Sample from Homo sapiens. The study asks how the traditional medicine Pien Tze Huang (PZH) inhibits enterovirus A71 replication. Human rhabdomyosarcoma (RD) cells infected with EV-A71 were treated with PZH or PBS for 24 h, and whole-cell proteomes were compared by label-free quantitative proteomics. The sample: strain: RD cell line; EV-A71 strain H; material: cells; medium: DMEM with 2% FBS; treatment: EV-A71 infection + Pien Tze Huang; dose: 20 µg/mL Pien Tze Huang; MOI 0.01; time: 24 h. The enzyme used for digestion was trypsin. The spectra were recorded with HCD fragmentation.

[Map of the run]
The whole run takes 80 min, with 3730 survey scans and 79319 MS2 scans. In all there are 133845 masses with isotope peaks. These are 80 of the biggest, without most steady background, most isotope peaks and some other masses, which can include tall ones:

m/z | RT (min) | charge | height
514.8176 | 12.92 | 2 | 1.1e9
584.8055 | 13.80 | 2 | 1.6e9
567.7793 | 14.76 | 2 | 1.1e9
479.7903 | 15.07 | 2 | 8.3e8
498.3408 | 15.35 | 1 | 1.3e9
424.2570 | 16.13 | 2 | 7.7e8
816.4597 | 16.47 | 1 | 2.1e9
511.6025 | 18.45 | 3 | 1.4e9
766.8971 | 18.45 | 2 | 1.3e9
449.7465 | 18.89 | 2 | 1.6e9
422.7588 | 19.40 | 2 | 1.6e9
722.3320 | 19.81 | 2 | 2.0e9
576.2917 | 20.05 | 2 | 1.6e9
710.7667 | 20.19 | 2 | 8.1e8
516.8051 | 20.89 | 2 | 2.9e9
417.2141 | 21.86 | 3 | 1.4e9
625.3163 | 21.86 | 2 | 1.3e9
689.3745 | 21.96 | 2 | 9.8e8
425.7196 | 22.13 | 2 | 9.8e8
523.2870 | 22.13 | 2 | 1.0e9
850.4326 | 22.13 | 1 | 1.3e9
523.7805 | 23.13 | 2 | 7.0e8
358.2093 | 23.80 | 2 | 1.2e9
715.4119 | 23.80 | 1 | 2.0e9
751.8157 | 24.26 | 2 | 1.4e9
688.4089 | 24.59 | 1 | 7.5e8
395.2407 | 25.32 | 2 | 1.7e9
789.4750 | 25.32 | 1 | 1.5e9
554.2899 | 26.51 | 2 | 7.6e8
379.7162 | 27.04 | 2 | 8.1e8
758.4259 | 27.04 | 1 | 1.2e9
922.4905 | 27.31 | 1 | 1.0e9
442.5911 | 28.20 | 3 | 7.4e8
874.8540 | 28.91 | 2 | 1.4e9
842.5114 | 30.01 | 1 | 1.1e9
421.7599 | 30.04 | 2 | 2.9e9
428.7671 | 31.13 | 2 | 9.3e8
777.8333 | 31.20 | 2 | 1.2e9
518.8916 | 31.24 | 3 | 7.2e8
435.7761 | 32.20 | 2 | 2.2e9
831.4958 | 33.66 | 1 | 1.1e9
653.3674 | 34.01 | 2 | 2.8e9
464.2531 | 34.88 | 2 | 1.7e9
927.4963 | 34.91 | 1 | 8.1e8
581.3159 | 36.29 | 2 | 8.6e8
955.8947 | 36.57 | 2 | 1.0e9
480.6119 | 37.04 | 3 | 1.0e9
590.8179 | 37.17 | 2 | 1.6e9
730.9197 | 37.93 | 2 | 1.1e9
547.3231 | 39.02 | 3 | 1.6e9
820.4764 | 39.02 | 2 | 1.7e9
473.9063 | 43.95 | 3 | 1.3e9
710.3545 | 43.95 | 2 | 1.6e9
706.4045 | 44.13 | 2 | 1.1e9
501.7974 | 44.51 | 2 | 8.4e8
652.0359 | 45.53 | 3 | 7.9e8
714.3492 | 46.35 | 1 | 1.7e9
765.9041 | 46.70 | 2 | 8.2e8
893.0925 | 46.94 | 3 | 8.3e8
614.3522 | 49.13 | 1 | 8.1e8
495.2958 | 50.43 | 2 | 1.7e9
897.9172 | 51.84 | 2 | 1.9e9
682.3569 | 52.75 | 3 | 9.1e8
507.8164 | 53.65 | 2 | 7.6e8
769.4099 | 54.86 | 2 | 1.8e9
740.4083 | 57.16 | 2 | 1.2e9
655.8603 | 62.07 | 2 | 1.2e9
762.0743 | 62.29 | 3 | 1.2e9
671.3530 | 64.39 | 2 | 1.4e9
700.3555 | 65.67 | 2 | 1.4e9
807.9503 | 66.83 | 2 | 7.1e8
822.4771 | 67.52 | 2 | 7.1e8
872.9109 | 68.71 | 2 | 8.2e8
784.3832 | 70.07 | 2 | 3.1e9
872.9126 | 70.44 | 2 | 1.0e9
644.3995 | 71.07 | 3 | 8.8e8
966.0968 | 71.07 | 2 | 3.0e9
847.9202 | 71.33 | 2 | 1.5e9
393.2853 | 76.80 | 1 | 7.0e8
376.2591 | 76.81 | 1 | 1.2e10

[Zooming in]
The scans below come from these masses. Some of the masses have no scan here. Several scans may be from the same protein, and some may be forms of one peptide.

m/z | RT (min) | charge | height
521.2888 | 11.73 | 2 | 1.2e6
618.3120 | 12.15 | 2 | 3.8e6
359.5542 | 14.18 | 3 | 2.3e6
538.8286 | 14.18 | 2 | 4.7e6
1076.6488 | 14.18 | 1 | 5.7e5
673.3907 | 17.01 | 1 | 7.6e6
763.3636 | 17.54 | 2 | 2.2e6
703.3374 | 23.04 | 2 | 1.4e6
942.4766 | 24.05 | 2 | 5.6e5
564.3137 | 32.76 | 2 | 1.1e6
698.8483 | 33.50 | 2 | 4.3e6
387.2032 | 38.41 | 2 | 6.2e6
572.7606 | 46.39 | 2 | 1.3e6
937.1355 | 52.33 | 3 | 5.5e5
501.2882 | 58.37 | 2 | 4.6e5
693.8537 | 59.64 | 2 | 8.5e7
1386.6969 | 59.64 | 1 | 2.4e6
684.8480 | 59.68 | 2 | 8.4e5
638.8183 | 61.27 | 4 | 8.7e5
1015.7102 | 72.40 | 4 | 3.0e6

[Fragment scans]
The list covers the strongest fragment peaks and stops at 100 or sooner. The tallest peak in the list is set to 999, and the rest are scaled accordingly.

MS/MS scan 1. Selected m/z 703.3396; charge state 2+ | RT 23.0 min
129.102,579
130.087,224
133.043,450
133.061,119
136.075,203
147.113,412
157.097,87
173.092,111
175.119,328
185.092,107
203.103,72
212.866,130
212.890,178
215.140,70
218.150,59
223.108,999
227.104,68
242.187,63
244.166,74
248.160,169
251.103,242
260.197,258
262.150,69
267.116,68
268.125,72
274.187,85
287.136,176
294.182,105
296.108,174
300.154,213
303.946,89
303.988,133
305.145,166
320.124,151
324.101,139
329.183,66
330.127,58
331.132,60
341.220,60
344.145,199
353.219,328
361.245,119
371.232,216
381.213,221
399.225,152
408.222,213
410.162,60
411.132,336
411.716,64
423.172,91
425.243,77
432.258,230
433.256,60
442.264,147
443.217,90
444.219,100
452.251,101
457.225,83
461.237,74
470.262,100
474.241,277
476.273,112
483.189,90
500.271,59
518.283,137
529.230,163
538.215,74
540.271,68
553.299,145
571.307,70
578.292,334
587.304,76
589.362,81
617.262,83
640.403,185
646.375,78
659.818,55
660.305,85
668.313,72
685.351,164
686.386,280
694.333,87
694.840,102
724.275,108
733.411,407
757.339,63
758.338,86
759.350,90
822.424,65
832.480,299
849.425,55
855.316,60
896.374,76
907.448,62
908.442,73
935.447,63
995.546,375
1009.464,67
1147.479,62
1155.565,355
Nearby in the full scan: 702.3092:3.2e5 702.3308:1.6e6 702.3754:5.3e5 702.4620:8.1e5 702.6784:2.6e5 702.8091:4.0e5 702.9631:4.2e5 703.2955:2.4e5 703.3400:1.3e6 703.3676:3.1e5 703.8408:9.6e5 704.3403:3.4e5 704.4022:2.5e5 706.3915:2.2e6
Best match: SYC(+57.02)YVSKEELK (confidence 99%)
Annotation: [(223.108, "a2"), (129.102, "y1-H2O"), (133.043, "imm C(cam)"), (147.113, "y1"), (733.411, "y6"), (995.546, "y8"), (1155.565, "y9"), (411.132, "b3"), (578.292, "y9++"), (832.480, "y7"), (260.197, "y2"), (251.103, "b2"), (130.087, "y1-NH3"), (371.232, "y3-H2O"), (408.222, "y7-NH3++"), (136.075, "imm Y"), (518.283, "y4"), (694.840, "prec-H2O++ iso1"), (423.172, "internal-C(+57.02)YV"), (694.333, "prec-H2O++"), (646.375, "y5"), (242.187, "y2-H2O"), (500.271, "y4-H2O"), (659.818, "y10++")]

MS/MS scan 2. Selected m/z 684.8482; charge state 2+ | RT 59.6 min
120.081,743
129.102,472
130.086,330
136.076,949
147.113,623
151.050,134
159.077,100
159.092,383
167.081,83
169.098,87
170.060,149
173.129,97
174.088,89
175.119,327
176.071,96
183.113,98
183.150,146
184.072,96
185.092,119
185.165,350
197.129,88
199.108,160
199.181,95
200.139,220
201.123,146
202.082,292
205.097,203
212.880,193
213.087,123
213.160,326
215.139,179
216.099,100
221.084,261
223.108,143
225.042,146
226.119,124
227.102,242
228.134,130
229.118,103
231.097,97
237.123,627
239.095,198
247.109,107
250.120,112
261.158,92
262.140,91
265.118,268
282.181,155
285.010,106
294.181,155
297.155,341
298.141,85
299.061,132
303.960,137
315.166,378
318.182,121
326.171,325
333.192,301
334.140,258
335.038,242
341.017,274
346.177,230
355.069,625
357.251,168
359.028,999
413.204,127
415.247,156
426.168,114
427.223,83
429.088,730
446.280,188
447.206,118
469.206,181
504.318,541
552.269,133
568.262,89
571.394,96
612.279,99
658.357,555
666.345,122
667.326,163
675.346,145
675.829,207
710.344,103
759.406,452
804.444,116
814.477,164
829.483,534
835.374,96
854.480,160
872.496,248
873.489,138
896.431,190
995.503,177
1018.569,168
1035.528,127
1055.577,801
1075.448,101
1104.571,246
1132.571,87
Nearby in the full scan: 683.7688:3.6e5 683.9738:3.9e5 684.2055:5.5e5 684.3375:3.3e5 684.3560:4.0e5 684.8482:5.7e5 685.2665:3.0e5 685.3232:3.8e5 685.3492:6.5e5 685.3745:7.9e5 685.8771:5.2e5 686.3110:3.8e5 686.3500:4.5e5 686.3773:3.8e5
Best match: TYS(-18.01)YLTPDLWK (confidence 85%)
Annotation: [(136.076, "imm Y"), (237.123, "a2"), (147.113, "y1"), (658.357, "y5"), (129.102, "y1-H2O"), (759.406, "y6"), (159.092, "imm W"), (130.086, "y1-NH3"), (326.171, "internal-PDL"), (333.192, "y2"), (265.118, "b2"), (334.140, "b3"), (872.496, "y7"), (1104.571, "y9"), (346.177, "internal-S(-18.01)YL"), (446.280, "y3"), (854.480, "y7-H2O"), (247.109, "b2-H2O")]

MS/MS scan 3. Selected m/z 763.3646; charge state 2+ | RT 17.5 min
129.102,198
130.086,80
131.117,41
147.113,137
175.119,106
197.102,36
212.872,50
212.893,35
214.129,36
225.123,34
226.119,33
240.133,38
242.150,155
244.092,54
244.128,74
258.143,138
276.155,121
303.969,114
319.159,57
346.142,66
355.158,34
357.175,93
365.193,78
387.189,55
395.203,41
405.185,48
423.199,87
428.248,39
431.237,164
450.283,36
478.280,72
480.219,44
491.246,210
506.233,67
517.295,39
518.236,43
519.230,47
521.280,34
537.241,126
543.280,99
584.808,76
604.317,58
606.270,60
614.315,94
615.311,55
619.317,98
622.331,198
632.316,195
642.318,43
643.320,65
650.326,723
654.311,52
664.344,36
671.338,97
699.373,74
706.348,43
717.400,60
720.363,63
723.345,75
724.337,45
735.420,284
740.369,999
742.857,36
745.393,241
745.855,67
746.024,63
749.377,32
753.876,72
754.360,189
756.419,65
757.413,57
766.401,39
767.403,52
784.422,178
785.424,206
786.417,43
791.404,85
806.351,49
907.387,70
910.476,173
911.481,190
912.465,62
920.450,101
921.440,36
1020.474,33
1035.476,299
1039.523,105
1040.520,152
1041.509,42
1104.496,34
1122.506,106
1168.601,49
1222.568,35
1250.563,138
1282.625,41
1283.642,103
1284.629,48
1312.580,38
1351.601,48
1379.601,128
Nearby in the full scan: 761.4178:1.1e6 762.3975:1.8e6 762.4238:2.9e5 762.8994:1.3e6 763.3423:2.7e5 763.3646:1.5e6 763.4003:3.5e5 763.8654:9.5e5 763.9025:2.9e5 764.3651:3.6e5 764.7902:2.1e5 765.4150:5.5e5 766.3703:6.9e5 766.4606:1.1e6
Best match: GRYEITAEDSQEK (confidence 99%)
Annotation: [(1035.476, "b9"), (491.246, "y4"), (129.102, "y1-H2O"), (754.360, "prec-H2O++"), (1250.563, "b11"), (258.143, "y2-H2O"), (147.113, "y1"), (1379.601, "b12"), (276.155, "y2"), (1122.506, "b10"), (920.450, "b8"), (619.317, "b5"), (791.404, "b7"), (130.086, "y1-NH3"), (907.387, "y8"), (506.233, "b4"), (720.363, "b6"), (606.270, "y5"), (387.189, "y3-NH3"), (806.351, "y7"), (1351.601, "a12"), (518.236, "b9++"), (1312.580, "y11"), (197.102, "b2-NH3"), (214.129, "b2"), (1222.568, "a11"), (1104.496, "b10-H2O"), (1020.474, "y9")]

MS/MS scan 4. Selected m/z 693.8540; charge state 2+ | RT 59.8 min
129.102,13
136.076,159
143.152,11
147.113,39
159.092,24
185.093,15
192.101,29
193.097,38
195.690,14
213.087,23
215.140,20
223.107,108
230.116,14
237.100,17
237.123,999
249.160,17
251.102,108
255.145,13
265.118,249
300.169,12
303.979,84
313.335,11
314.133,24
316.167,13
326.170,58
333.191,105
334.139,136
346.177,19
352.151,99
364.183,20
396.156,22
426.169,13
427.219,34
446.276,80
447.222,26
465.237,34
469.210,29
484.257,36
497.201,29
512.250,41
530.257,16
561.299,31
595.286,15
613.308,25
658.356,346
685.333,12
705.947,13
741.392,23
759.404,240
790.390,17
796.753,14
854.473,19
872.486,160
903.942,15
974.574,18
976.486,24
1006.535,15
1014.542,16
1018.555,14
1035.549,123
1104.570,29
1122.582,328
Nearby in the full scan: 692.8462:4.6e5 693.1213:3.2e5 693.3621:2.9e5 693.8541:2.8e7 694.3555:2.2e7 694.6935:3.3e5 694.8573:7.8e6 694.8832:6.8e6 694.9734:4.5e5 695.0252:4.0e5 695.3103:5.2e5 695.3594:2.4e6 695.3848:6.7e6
Compared with scan 2, this peptide measures about 18.01 Da heavier. The peaks in common include that scan's b2, y1, y2, y3, y5, y6 and y7. Moved by the same mass: that scan's b3 to 352.151, y9 to 1122.582.
Best match: TYSYLTPDLWK (confidence 99%)
Annotation: [(237.123, "a2"), (658.356, "y5"), (1122.582, "y9"), (265.118, "b2"), (759.404, "y6"), (872.486, "y7"), (136.076, "imm Y"), (334.139, "b3-H2O"), (1035.549, "y8"), (223.107, "internal-YS-CO"), (251.102, "internal-YS"), (333.191, "y2"), (352.151, "b3"), (446.276, "y3"), (326.170, "internal-PDL"), (512.250, "internal-PDLW"), (147.113, "y1"), (465.237, "internal-SYLT"), (427.219, "internal-LTPD"), (561.299, "y4"), (497.201, "b4-H2O"), (1104.570, "y9-H2O"), (159.092, "imm W"), (314.133, "internal-TPD"), (741.392, "y6-H2O"), (213.087, "internal-PD"), (215.140, "internal-LT"), (854.473, "y7-H2O"), (185.093, "internal-PD-CO"), (129.102, "y1-H2O"), (316.167, "y2-NH3"), (685.333, "prec-NH3++"), (300.169, "internal-LW")]

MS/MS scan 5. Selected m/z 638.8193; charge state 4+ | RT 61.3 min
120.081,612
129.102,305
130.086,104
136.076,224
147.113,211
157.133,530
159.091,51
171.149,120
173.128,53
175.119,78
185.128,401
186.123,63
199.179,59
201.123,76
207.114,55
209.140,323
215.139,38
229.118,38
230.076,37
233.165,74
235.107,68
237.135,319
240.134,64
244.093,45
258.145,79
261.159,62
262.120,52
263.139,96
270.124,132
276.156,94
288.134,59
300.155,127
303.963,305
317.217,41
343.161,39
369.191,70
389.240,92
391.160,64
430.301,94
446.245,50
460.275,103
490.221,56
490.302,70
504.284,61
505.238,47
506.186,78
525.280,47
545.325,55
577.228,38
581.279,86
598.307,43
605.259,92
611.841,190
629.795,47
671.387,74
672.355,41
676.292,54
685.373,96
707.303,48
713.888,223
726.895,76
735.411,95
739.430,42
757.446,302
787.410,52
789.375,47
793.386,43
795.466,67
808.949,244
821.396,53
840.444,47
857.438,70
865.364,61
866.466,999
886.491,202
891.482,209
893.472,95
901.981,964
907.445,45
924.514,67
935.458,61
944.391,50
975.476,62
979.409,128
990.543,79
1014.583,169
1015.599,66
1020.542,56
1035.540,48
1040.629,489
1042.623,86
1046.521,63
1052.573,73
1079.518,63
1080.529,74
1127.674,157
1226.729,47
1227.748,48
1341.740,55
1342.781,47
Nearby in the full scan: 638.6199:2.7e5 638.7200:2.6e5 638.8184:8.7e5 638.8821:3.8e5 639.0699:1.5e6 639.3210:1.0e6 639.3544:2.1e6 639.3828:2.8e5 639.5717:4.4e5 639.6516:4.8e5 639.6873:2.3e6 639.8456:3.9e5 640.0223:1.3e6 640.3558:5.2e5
Best match: KN(+0.98)NFSDTGNFGFGIQEHIDLGIK (confidence 55%); alternatively KNN(+0.98)FSDTGNFGFGIQEHIDLGIK (confidence 40%)
Annotation for the leading candidate: [(120.081, "imm F"), (129.102, "y1-H2O"), (713.888, "y13++"), (147.113, "y1"), (611.841, "y11++"), (979.409, "b9"), (130.086, "y1-NH3"), (685.373, "y12++"), (430.301, "y4"), (389.240, "y7-H2O++"), (1052.573, "y9"), (795.466, "y7"), (924.514, "y8"), (865.364, "b8"), (545.325, "y5"), (787.410, "y14++"), (707.303, "b6"), (1035.540, "y9-NH3"), (505.238, "b4"), (525.280, "y14+++"), (317.217, "y3")]

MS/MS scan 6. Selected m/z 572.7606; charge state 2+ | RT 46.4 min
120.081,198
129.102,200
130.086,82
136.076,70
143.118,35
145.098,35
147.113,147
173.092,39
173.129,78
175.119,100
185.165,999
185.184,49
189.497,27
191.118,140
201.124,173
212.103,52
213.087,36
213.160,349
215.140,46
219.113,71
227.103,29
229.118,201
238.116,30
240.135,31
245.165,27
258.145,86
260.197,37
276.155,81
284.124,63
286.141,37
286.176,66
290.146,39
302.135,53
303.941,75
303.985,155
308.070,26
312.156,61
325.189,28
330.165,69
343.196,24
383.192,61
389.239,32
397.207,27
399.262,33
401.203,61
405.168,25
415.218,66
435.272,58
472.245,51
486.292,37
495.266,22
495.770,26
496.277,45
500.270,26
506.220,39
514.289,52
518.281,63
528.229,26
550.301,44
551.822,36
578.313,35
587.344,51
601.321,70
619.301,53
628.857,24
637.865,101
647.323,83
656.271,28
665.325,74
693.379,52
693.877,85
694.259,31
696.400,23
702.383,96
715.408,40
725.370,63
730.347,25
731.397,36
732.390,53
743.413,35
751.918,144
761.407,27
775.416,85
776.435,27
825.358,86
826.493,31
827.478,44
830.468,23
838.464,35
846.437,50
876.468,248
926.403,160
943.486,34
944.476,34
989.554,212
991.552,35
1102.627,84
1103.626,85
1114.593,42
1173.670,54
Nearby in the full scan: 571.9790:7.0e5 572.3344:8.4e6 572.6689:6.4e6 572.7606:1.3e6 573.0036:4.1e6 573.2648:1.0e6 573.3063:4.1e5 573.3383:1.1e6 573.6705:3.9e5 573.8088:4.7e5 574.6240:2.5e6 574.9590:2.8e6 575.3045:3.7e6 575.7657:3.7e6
Best match: AFTC(+57.02)DDLFR (confidence 90%)
Annotation: [(120.081, "imm F"), (926.403, "y7"), (191.118, "a2"), (175.119, "y1"), (825.358, "y6"), (665.325, "y5"), (219.113, "b2"), (435.272, "y3"), (550.301, "y4"), (528.229, "y8-H2O++")]

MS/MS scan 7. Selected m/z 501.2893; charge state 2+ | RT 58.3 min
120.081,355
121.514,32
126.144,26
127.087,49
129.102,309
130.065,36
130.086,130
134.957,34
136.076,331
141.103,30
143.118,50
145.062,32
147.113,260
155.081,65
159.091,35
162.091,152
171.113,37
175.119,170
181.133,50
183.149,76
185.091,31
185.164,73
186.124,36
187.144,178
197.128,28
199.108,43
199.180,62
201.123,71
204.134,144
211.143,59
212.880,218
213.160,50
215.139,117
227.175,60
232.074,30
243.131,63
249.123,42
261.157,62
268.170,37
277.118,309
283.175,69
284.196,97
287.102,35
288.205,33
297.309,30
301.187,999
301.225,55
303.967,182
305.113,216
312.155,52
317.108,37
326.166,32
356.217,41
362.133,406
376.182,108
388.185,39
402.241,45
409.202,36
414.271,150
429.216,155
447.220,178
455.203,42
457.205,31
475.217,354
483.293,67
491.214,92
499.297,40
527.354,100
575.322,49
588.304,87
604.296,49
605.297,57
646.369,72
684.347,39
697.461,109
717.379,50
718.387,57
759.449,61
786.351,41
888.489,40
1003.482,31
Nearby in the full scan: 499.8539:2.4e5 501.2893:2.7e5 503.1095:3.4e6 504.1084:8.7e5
Best match: (+26.02)-YDGIILPGK (confidence 90%)
Annotation: [(301.187, "y3"), (362.133, "b3"), (475.217, "b4"), (136.076, "imm Y"), (129.102, "y1-H2O"), (277.118, "a2"), (147.113, "y1"), (305.113, "b2"), (447.220, "a4"), (162.091, "a1"), (414.271, "y4"), (204.134, "y2"), (130.086, "y1-NH3"), (697.461, "y7"), (527.354, "y5"), (284.196, "internal-GII"), (588.304, "b5"), (183.149, "internal-LP-CO"), (283.175, "y3-H2O"), (155.081, "internal-PG"), (199.180, "internal-II-CO"), (227.175, "internal-II"), (211.143, "internal-LP"), (143.118, "internal-GI-CO"), (127.087, "internal-PG-CO"), (171.113, "internal-GI"), (186.124, "y2-H2O"), (287.102, "b2-H2O"), (457.205, "b4-H2O")]

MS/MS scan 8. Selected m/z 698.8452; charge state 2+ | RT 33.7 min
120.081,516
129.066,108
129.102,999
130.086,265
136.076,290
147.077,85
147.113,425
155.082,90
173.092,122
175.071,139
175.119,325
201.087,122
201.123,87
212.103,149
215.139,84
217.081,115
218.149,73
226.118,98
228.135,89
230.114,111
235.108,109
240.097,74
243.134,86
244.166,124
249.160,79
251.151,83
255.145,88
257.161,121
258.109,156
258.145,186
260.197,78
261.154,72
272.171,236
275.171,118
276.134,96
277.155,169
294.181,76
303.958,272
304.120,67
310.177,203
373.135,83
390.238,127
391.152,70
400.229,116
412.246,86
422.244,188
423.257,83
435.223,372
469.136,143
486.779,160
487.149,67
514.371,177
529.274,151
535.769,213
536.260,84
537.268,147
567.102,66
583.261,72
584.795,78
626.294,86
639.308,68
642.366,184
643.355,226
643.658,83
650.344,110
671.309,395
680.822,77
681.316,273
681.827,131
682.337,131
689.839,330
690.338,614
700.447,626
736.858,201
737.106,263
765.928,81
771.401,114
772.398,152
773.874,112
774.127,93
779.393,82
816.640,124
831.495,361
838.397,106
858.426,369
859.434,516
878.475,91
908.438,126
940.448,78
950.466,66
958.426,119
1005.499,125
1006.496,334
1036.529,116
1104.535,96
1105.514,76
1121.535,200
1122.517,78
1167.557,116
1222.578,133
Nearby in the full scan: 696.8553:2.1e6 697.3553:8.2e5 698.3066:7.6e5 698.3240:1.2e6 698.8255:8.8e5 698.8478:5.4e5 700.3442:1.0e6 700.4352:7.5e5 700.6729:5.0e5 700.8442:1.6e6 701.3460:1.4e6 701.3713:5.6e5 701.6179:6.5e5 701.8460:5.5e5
Best match: QTMKEELDFQK (confidence 99%)
Annotation: [(129.102, "y1-H2O"), (690.338, "prec-NH3++"), (120.081, "imm F"), (147.113, "y1"), (689.839, "prec-H2O++"), (130.086, "y1-NH3"), (422.244, "y3"), (258.145, "y2-NH3"), (212.103, "b2-H2O"), (537.268, "y4"), (908.438, "y7"), (257.161, "y2-H2O"), (958.426, "b8-NH3"), (275.171, "y2"), (1036.529, "y8"), (1167.557, "y9"), (230.114, "b2"), (650.344, "y5"), (626.294, "y10-NH3++"), (779.393, "y6"), (1122.517, "b9")]

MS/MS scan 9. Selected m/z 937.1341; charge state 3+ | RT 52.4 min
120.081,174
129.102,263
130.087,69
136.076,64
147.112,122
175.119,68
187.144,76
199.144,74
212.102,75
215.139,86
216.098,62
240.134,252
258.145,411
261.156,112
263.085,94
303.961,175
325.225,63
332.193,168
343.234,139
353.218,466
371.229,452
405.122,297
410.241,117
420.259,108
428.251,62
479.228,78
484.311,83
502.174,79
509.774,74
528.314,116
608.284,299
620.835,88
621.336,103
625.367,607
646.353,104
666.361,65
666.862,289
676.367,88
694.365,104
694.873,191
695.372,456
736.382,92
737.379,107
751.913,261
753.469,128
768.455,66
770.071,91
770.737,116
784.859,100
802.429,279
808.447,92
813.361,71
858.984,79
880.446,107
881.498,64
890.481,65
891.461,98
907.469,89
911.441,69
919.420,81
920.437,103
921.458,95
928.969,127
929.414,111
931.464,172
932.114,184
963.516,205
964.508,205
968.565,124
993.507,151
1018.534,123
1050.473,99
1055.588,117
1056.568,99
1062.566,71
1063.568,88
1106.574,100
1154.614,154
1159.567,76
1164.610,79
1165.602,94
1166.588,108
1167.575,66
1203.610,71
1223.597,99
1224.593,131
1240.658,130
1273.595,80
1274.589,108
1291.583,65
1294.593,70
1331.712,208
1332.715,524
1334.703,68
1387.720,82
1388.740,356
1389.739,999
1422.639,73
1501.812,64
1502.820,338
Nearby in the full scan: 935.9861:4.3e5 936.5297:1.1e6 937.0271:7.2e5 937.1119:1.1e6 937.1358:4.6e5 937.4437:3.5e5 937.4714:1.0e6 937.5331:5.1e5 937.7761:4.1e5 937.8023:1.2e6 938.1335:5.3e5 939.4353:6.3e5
Best match: C(+39.99)FNPPPKPEPFQFGQSSQKPPVAGGK (confidence 70%)
Annotation: [(625.367, "y7"), (405.122, "b3"), (802.429, "y23+++"), (129.102, "y1-H2O"), (120.081, "imm F"), (931.464, "prec-NH3+++"), (332.193, "y4"), (1154.614, "y22++"), (993.507, "y19++"), (1240.658, "y13"), (753.469, "y8"), (968.565, "y10"), (147.112, "y1"), (1055.588, "y11"), (528.314, "y6"), (261.156, "y3"), (420.259, "internal-PPPK"), (880.446, "y17++"), (646.353, "internal-PPPKPE"), (694.365, "y14++"), (621.336, "y13++ iso1"), (1050.473, "b9"), (263.085, "a2"), (620.835, "y13++"), (1387.720, "y14"), (502.174, "b4"), (1422.639, "b12"), (1294.593, "b11"), (130.087, "y1-NH3")]

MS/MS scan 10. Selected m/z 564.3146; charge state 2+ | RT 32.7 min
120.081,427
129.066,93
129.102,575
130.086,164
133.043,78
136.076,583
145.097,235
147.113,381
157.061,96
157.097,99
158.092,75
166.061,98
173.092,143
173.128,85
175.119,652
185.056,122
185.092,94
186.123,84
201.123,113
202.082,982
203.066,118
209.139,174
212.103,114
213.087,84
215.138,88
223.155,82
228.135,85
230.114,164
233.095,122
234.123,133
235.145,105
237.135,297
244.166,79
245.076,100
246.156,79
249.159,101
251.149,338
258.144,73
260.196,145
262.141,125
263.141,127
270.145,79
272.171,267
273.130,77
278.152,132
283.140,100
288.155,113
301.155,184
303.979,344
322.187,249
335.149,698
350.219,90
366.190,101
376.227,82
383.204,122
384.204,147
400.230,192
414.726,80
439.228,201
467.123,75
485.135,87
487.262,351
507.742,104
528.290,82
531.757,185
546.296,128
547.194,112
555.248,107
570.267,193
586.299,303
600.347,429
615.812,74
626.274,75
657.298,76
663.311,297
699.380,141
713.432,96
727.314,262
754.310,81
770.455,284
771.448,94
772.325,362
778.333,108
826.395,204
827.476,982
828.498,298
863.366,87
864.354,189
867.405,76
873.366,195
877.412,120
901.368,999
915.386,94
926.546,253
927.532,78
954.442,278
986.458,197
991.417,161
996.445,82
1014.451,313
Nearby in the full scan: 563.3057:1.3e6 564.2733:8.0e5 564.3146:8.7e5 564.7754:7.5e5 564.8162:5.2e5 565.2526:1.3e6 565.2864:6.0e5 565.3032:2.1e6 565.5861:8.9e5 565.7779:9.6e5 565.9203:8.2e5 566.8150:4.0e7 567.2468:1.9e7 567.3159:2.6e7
Best match: SNVGGLLSPQR (confidence 99%)
Annotation: [(202.082, "b2"), (827.476, "y8"), (175.119, "y1"), (600.347, "y5"), (487.262, "y4"), (770.455, "y7"), (926.546, "y9"), (400.230, "y3"), (301.155, "b3"), (383.204, "y3-NH3"), (185.056, "b2-NH3"), (283.140, "b3-H2O"), (713.432, "y6"), (228.135, "internal-GGL"), (158.092, "y1-NH3")]

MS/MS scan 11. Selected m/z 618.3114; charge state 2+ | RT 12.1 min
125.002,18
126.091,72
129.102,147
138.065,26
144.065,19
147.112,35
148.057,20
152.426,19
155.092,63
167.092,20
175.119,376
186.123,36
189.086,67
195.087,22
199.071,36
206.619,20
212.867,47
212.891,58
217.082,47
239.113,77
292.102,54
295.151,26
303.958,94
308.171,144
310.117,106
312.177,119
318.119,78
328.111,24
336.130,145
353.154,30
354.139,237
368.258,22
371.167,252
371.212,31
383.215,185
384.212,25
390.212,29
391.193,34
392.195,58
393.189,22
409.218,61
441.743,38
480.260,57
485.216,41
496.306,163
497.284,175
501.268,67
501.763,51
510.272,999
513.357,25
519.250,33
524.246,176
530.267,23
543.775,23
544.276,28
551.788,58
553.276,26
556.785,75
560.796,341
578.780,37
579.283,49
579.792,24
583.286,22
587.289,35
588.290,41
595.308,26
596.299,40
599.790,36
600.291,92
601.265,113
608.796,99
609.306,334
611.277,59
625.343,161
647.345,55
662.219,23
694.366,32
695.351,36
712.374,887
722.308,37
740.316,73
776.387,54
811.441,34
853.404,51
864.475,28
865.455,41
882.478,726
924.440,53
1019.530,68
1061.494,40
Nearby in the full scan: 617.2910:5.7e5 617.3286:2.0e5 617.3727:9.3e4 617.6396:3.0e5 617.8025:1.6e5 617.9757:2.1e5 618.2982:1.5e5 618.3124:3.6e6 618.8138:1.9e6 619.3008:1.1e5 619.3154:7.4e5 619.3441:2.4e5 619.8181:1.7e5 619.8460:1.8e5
Best match: no peptide assigned

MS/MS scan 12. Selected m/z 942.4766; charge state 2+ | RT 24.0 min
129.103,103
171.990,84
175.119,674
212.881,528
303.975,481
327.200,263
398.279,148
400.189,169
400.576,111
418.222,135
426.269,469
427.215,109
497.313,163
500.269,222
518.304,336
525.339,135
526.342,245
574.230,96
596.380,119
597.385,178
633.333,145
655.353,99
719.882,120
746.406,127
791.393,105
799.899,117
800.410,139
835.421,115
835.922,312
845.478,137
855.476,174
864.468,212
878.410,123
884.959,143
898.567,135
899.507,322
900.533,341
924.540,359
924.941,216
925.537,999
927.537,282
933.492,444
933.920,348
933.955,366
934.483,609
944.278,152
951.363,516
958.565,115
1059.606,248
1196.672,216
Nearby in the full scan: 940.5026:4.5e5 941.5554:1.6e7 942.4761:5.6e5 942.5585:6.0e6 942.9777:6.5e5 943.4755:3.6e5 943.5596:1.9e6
Best match: DVAC(+57.02)GANHTLVLDSQKR (confidence 99%)
Annotation: [(175.119, "y1"), (933.955, "prec-NH3++"), (518.304, "y4"), (1059.606, "y9"), (1196.672, "y10"), (633.333, "y5"), (884.959, "y16++"), (845.478, "y7"), (746.406, "y6"), (719.882, "y13++"), (799.899, "y14++"), (835.421, "y15++"), (958.565, "y8"), (791.393, "y14-NH3++"), (574.230, "b6")]

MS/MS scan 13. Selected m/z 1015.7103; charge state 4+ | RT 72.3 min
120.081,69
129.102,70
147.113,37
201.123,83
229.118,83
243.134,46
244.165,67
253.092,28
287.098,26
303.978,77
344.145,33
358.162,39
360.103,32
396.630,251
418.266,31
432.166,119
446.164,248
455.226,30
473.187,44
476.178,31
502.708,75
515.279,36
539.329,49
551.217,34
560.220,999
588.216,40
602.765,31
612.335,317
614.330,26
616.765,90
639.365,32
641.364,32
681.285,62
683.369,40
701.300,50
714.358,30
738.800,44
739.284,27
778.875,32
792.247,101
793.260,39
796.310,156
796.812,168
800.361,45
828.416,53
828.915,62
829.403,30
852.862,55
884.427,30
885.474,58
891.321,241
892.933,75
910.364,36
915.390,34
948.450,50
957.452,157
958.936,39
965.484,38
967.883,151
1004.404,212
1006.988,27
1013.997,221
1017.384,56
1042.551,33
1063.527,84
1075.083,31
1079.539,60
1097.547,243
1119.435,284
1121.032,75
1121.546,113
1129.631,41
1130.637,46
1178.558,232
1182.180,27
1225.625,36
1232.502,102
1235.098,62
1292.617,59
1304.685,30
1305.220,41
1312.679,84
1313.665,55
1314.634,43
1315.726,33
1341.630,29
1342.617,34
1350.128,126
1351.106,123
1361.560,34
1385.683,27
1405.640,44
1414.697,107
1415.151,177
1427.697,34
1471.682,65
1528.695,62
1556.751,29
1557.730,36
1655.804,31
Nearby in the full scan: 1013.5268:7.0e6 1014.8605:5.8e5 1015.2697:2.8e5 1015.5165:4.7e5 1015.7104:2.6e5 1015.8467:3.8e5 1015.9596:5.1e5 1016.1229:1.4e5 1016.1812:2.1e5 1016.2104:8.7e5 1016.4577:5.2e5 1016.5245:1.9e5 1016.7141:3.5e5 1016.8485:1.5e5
Best match: no reliable match

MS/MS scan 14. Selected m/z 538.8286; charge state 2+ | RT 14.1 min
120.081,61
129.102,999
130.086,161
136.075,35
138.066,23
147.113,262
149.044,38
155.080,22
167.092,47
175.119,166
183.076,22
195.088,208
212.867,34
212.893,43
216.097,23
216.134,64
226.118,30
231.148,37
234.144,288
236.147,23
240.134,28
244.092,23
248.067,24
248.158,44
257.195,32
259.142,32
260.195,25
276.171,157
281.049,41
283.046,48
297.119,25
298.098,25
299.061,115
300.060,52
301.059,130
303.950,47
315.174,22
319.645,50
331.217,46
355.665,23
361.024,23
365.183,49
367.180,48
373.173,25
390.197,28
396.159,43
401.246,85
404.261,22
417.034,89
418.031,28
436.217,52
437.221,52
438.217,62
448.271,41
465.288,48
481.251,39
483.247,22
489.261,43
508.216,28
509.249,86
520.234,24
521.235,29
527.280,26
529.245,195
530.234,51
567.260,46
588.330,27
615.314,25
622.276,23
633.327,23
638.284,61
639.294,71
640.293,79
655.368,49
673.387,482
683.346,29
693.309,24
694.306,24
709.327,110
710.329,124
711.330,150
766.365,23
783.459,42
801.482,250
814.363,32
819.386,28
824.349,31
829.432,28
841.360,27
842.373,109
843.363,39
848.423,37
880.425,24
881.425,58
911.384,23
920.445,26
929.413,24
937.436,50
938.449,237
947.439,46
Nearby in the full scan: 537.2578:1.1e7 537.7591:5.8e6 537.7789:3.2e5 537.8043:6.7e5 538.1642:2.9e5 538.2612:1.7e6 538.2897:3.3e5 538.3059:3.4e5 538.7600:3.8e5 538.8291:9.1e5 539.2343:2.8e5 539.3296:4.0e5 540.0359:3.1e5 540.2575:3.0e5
Best match: FKKPQSLTK (confidence 99%)
Annotation: [(129.102, "y1-H2O"), (673.387, "y6"), (147.113, "y1"), (801.482, "y7"), (130.086, "y1-NH3"), (276.171, "b2"), (401.246, "y7++"), (120.081, "imm F"), (655.368, "y6-H2O"), (465.288, "y8++"), (248.158, "y2"), (448.271, "y4"), (259.142, "b2-NH3"), (527.280, "internal-PQSLT"), (404.261, "b3")]
Likely also present: HGSNIEAMSK/2 at m/z 537.26, with b2 195.088, y2 234.144, y3 365.183, b5 509.249, b6 638.284, b7 709.327

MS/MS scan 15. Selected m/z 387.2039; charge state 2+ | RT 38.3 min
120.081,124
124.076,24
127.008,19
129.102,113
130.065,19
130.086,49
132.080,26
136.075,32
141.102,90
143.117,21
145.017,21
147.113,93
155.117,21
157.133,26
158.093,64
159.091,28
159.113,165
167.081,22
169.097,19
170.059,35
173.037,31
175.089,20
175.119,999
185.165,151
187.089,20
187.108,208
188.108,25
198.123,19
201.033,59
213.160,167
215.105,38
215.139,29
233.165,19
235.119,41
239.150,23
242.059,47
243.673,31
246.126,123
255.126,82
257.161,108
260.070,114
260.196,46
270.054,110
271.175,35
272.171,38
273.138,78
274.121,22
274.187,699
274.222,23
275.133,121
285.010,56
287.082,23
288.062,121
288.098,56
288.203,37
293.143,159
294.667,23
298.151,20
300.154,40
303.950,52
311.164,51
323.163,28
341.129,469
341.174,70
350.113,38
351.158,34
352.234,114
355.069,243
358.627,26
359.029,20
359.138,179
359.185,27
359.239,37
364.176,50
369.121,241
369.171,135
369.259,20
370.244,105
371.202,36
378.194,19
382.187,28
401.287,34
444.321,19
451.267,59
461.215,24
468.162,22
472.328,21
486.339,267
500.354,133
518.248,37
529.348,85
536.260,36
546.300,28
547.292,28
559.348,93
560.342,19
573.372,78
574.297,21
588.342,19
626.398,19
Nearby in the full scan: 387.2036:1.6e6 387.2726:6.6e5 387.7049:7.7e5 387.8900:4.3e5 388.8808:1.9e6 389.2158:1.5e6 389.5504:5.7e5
Best match: unidentified

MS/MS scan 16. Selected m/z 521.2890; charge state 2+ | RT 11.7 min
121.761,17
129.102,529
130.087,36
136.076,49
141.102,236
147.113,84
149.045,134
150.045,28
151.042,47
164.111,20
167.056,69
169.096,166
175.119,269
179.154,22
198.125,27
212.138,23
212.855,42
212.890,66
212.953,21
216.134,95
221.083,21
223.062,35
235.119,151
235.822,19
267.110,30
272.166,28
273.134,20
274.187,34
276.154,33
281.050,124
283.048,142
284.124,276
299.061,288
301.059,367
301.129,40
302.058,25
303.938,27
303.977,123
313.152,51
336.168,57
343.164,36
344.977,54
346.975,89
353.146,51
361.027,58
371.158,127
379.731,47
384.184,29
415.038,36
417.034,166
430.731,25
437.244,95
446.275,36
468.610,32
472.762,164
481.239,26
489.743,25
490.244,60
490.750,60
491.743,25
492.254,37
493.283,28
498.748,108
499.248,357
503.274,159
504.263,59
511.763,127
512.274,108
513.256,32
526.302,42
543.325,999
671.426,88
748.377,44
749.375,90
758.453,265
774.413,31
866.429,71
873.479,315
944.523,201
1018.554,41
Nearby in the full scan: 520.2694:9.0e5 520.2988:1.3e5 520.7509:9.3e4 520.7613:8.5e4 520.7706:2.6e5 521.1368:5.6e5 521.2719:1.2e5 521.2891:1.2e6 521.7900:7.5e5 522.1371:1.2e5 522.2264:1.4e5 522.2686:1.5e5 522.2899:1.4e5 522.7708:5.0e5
Best match: PADSKPGTIR (confidence 99%)
Annotation: [(543.325, "y5"), (499.248, "b5"), (873.479, "y8"), (284.124, "b3"), (175.119, "y1"), (758.453, "y7"), (141.102, "a2"), (944.523, "y9"), (169.096, "b2"), (472.762, "y9++"), (371.158, "b4"), (437.244, "y8++"), (216.134, "internal-SK"), (671.426, "y6"), (353.146, "b4-H2O"), (379.731, "y7++"), (526.302, "y5-NH3"), (446.275, "y4"), (343.164, "a4"), (272.166, "y5++"), (198.125, "internal-SK-H2O"), (481.239, "b5-H2O")]

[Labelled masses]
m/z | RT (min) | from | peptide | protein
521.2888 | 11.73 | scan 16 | PADSKPGTIR | NME2 (or a close relative)
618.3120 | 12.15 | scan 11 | not assigned | -
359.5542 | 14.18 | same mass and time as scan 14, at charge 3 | FKKPQSLTK | BCHE
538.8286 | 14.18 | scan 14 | FKKPQSLTK | BCHE
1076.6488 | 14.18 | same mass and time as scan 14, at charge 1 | FKKPQSLTK | BCHE
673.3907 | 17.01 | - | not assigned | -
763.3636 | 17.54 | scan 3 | GRYEITAEDSQEK | PHAX
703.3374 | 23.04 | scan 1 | SYC(+57.02)YVSKEELK | IDI1
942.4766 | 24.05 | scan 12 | DVAC(+57.02)GANHTLVLDSQKR | RCC2
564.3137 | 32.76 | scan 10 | SNVGGLLSPQR | EYA3
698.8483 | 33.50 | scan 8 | QTMKEELDFQK | LMNA
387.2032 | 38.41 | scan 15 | not assigned | -
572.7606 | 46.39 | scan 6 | AFTC(+57.02)DDLFR | NAA20
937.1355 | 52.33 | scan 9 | C(+39.99)FNPPPKPEPFQFGQSSQKPPVAGGK (uncertain) | PHAX, if the peptide is right
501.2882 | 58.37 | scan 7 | (+26.02)-YDGIILPGK | RPL11
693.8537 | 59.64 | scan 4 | TYSYLTPDLWK | RPS2
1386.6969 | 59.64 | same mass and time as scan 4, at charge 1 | TYSYLTPDLWK | RPS2
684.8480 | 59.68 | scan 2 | TYS(-18.01)YLTPDLWK | RPS2
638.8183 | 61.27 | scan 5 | KN(+0.98)NFSDTGNFGFGIQEHIDLGIK (site uncertain) | RPL11
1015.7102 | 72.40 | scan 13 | not assigned | -

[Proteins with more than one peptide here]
- Scans 5 and 7: 2 peptides of Large ribosomal subunit protein uL5 (RPL11, P62913). These scans cover residues 96-118 and 170-178 of its 178 residues.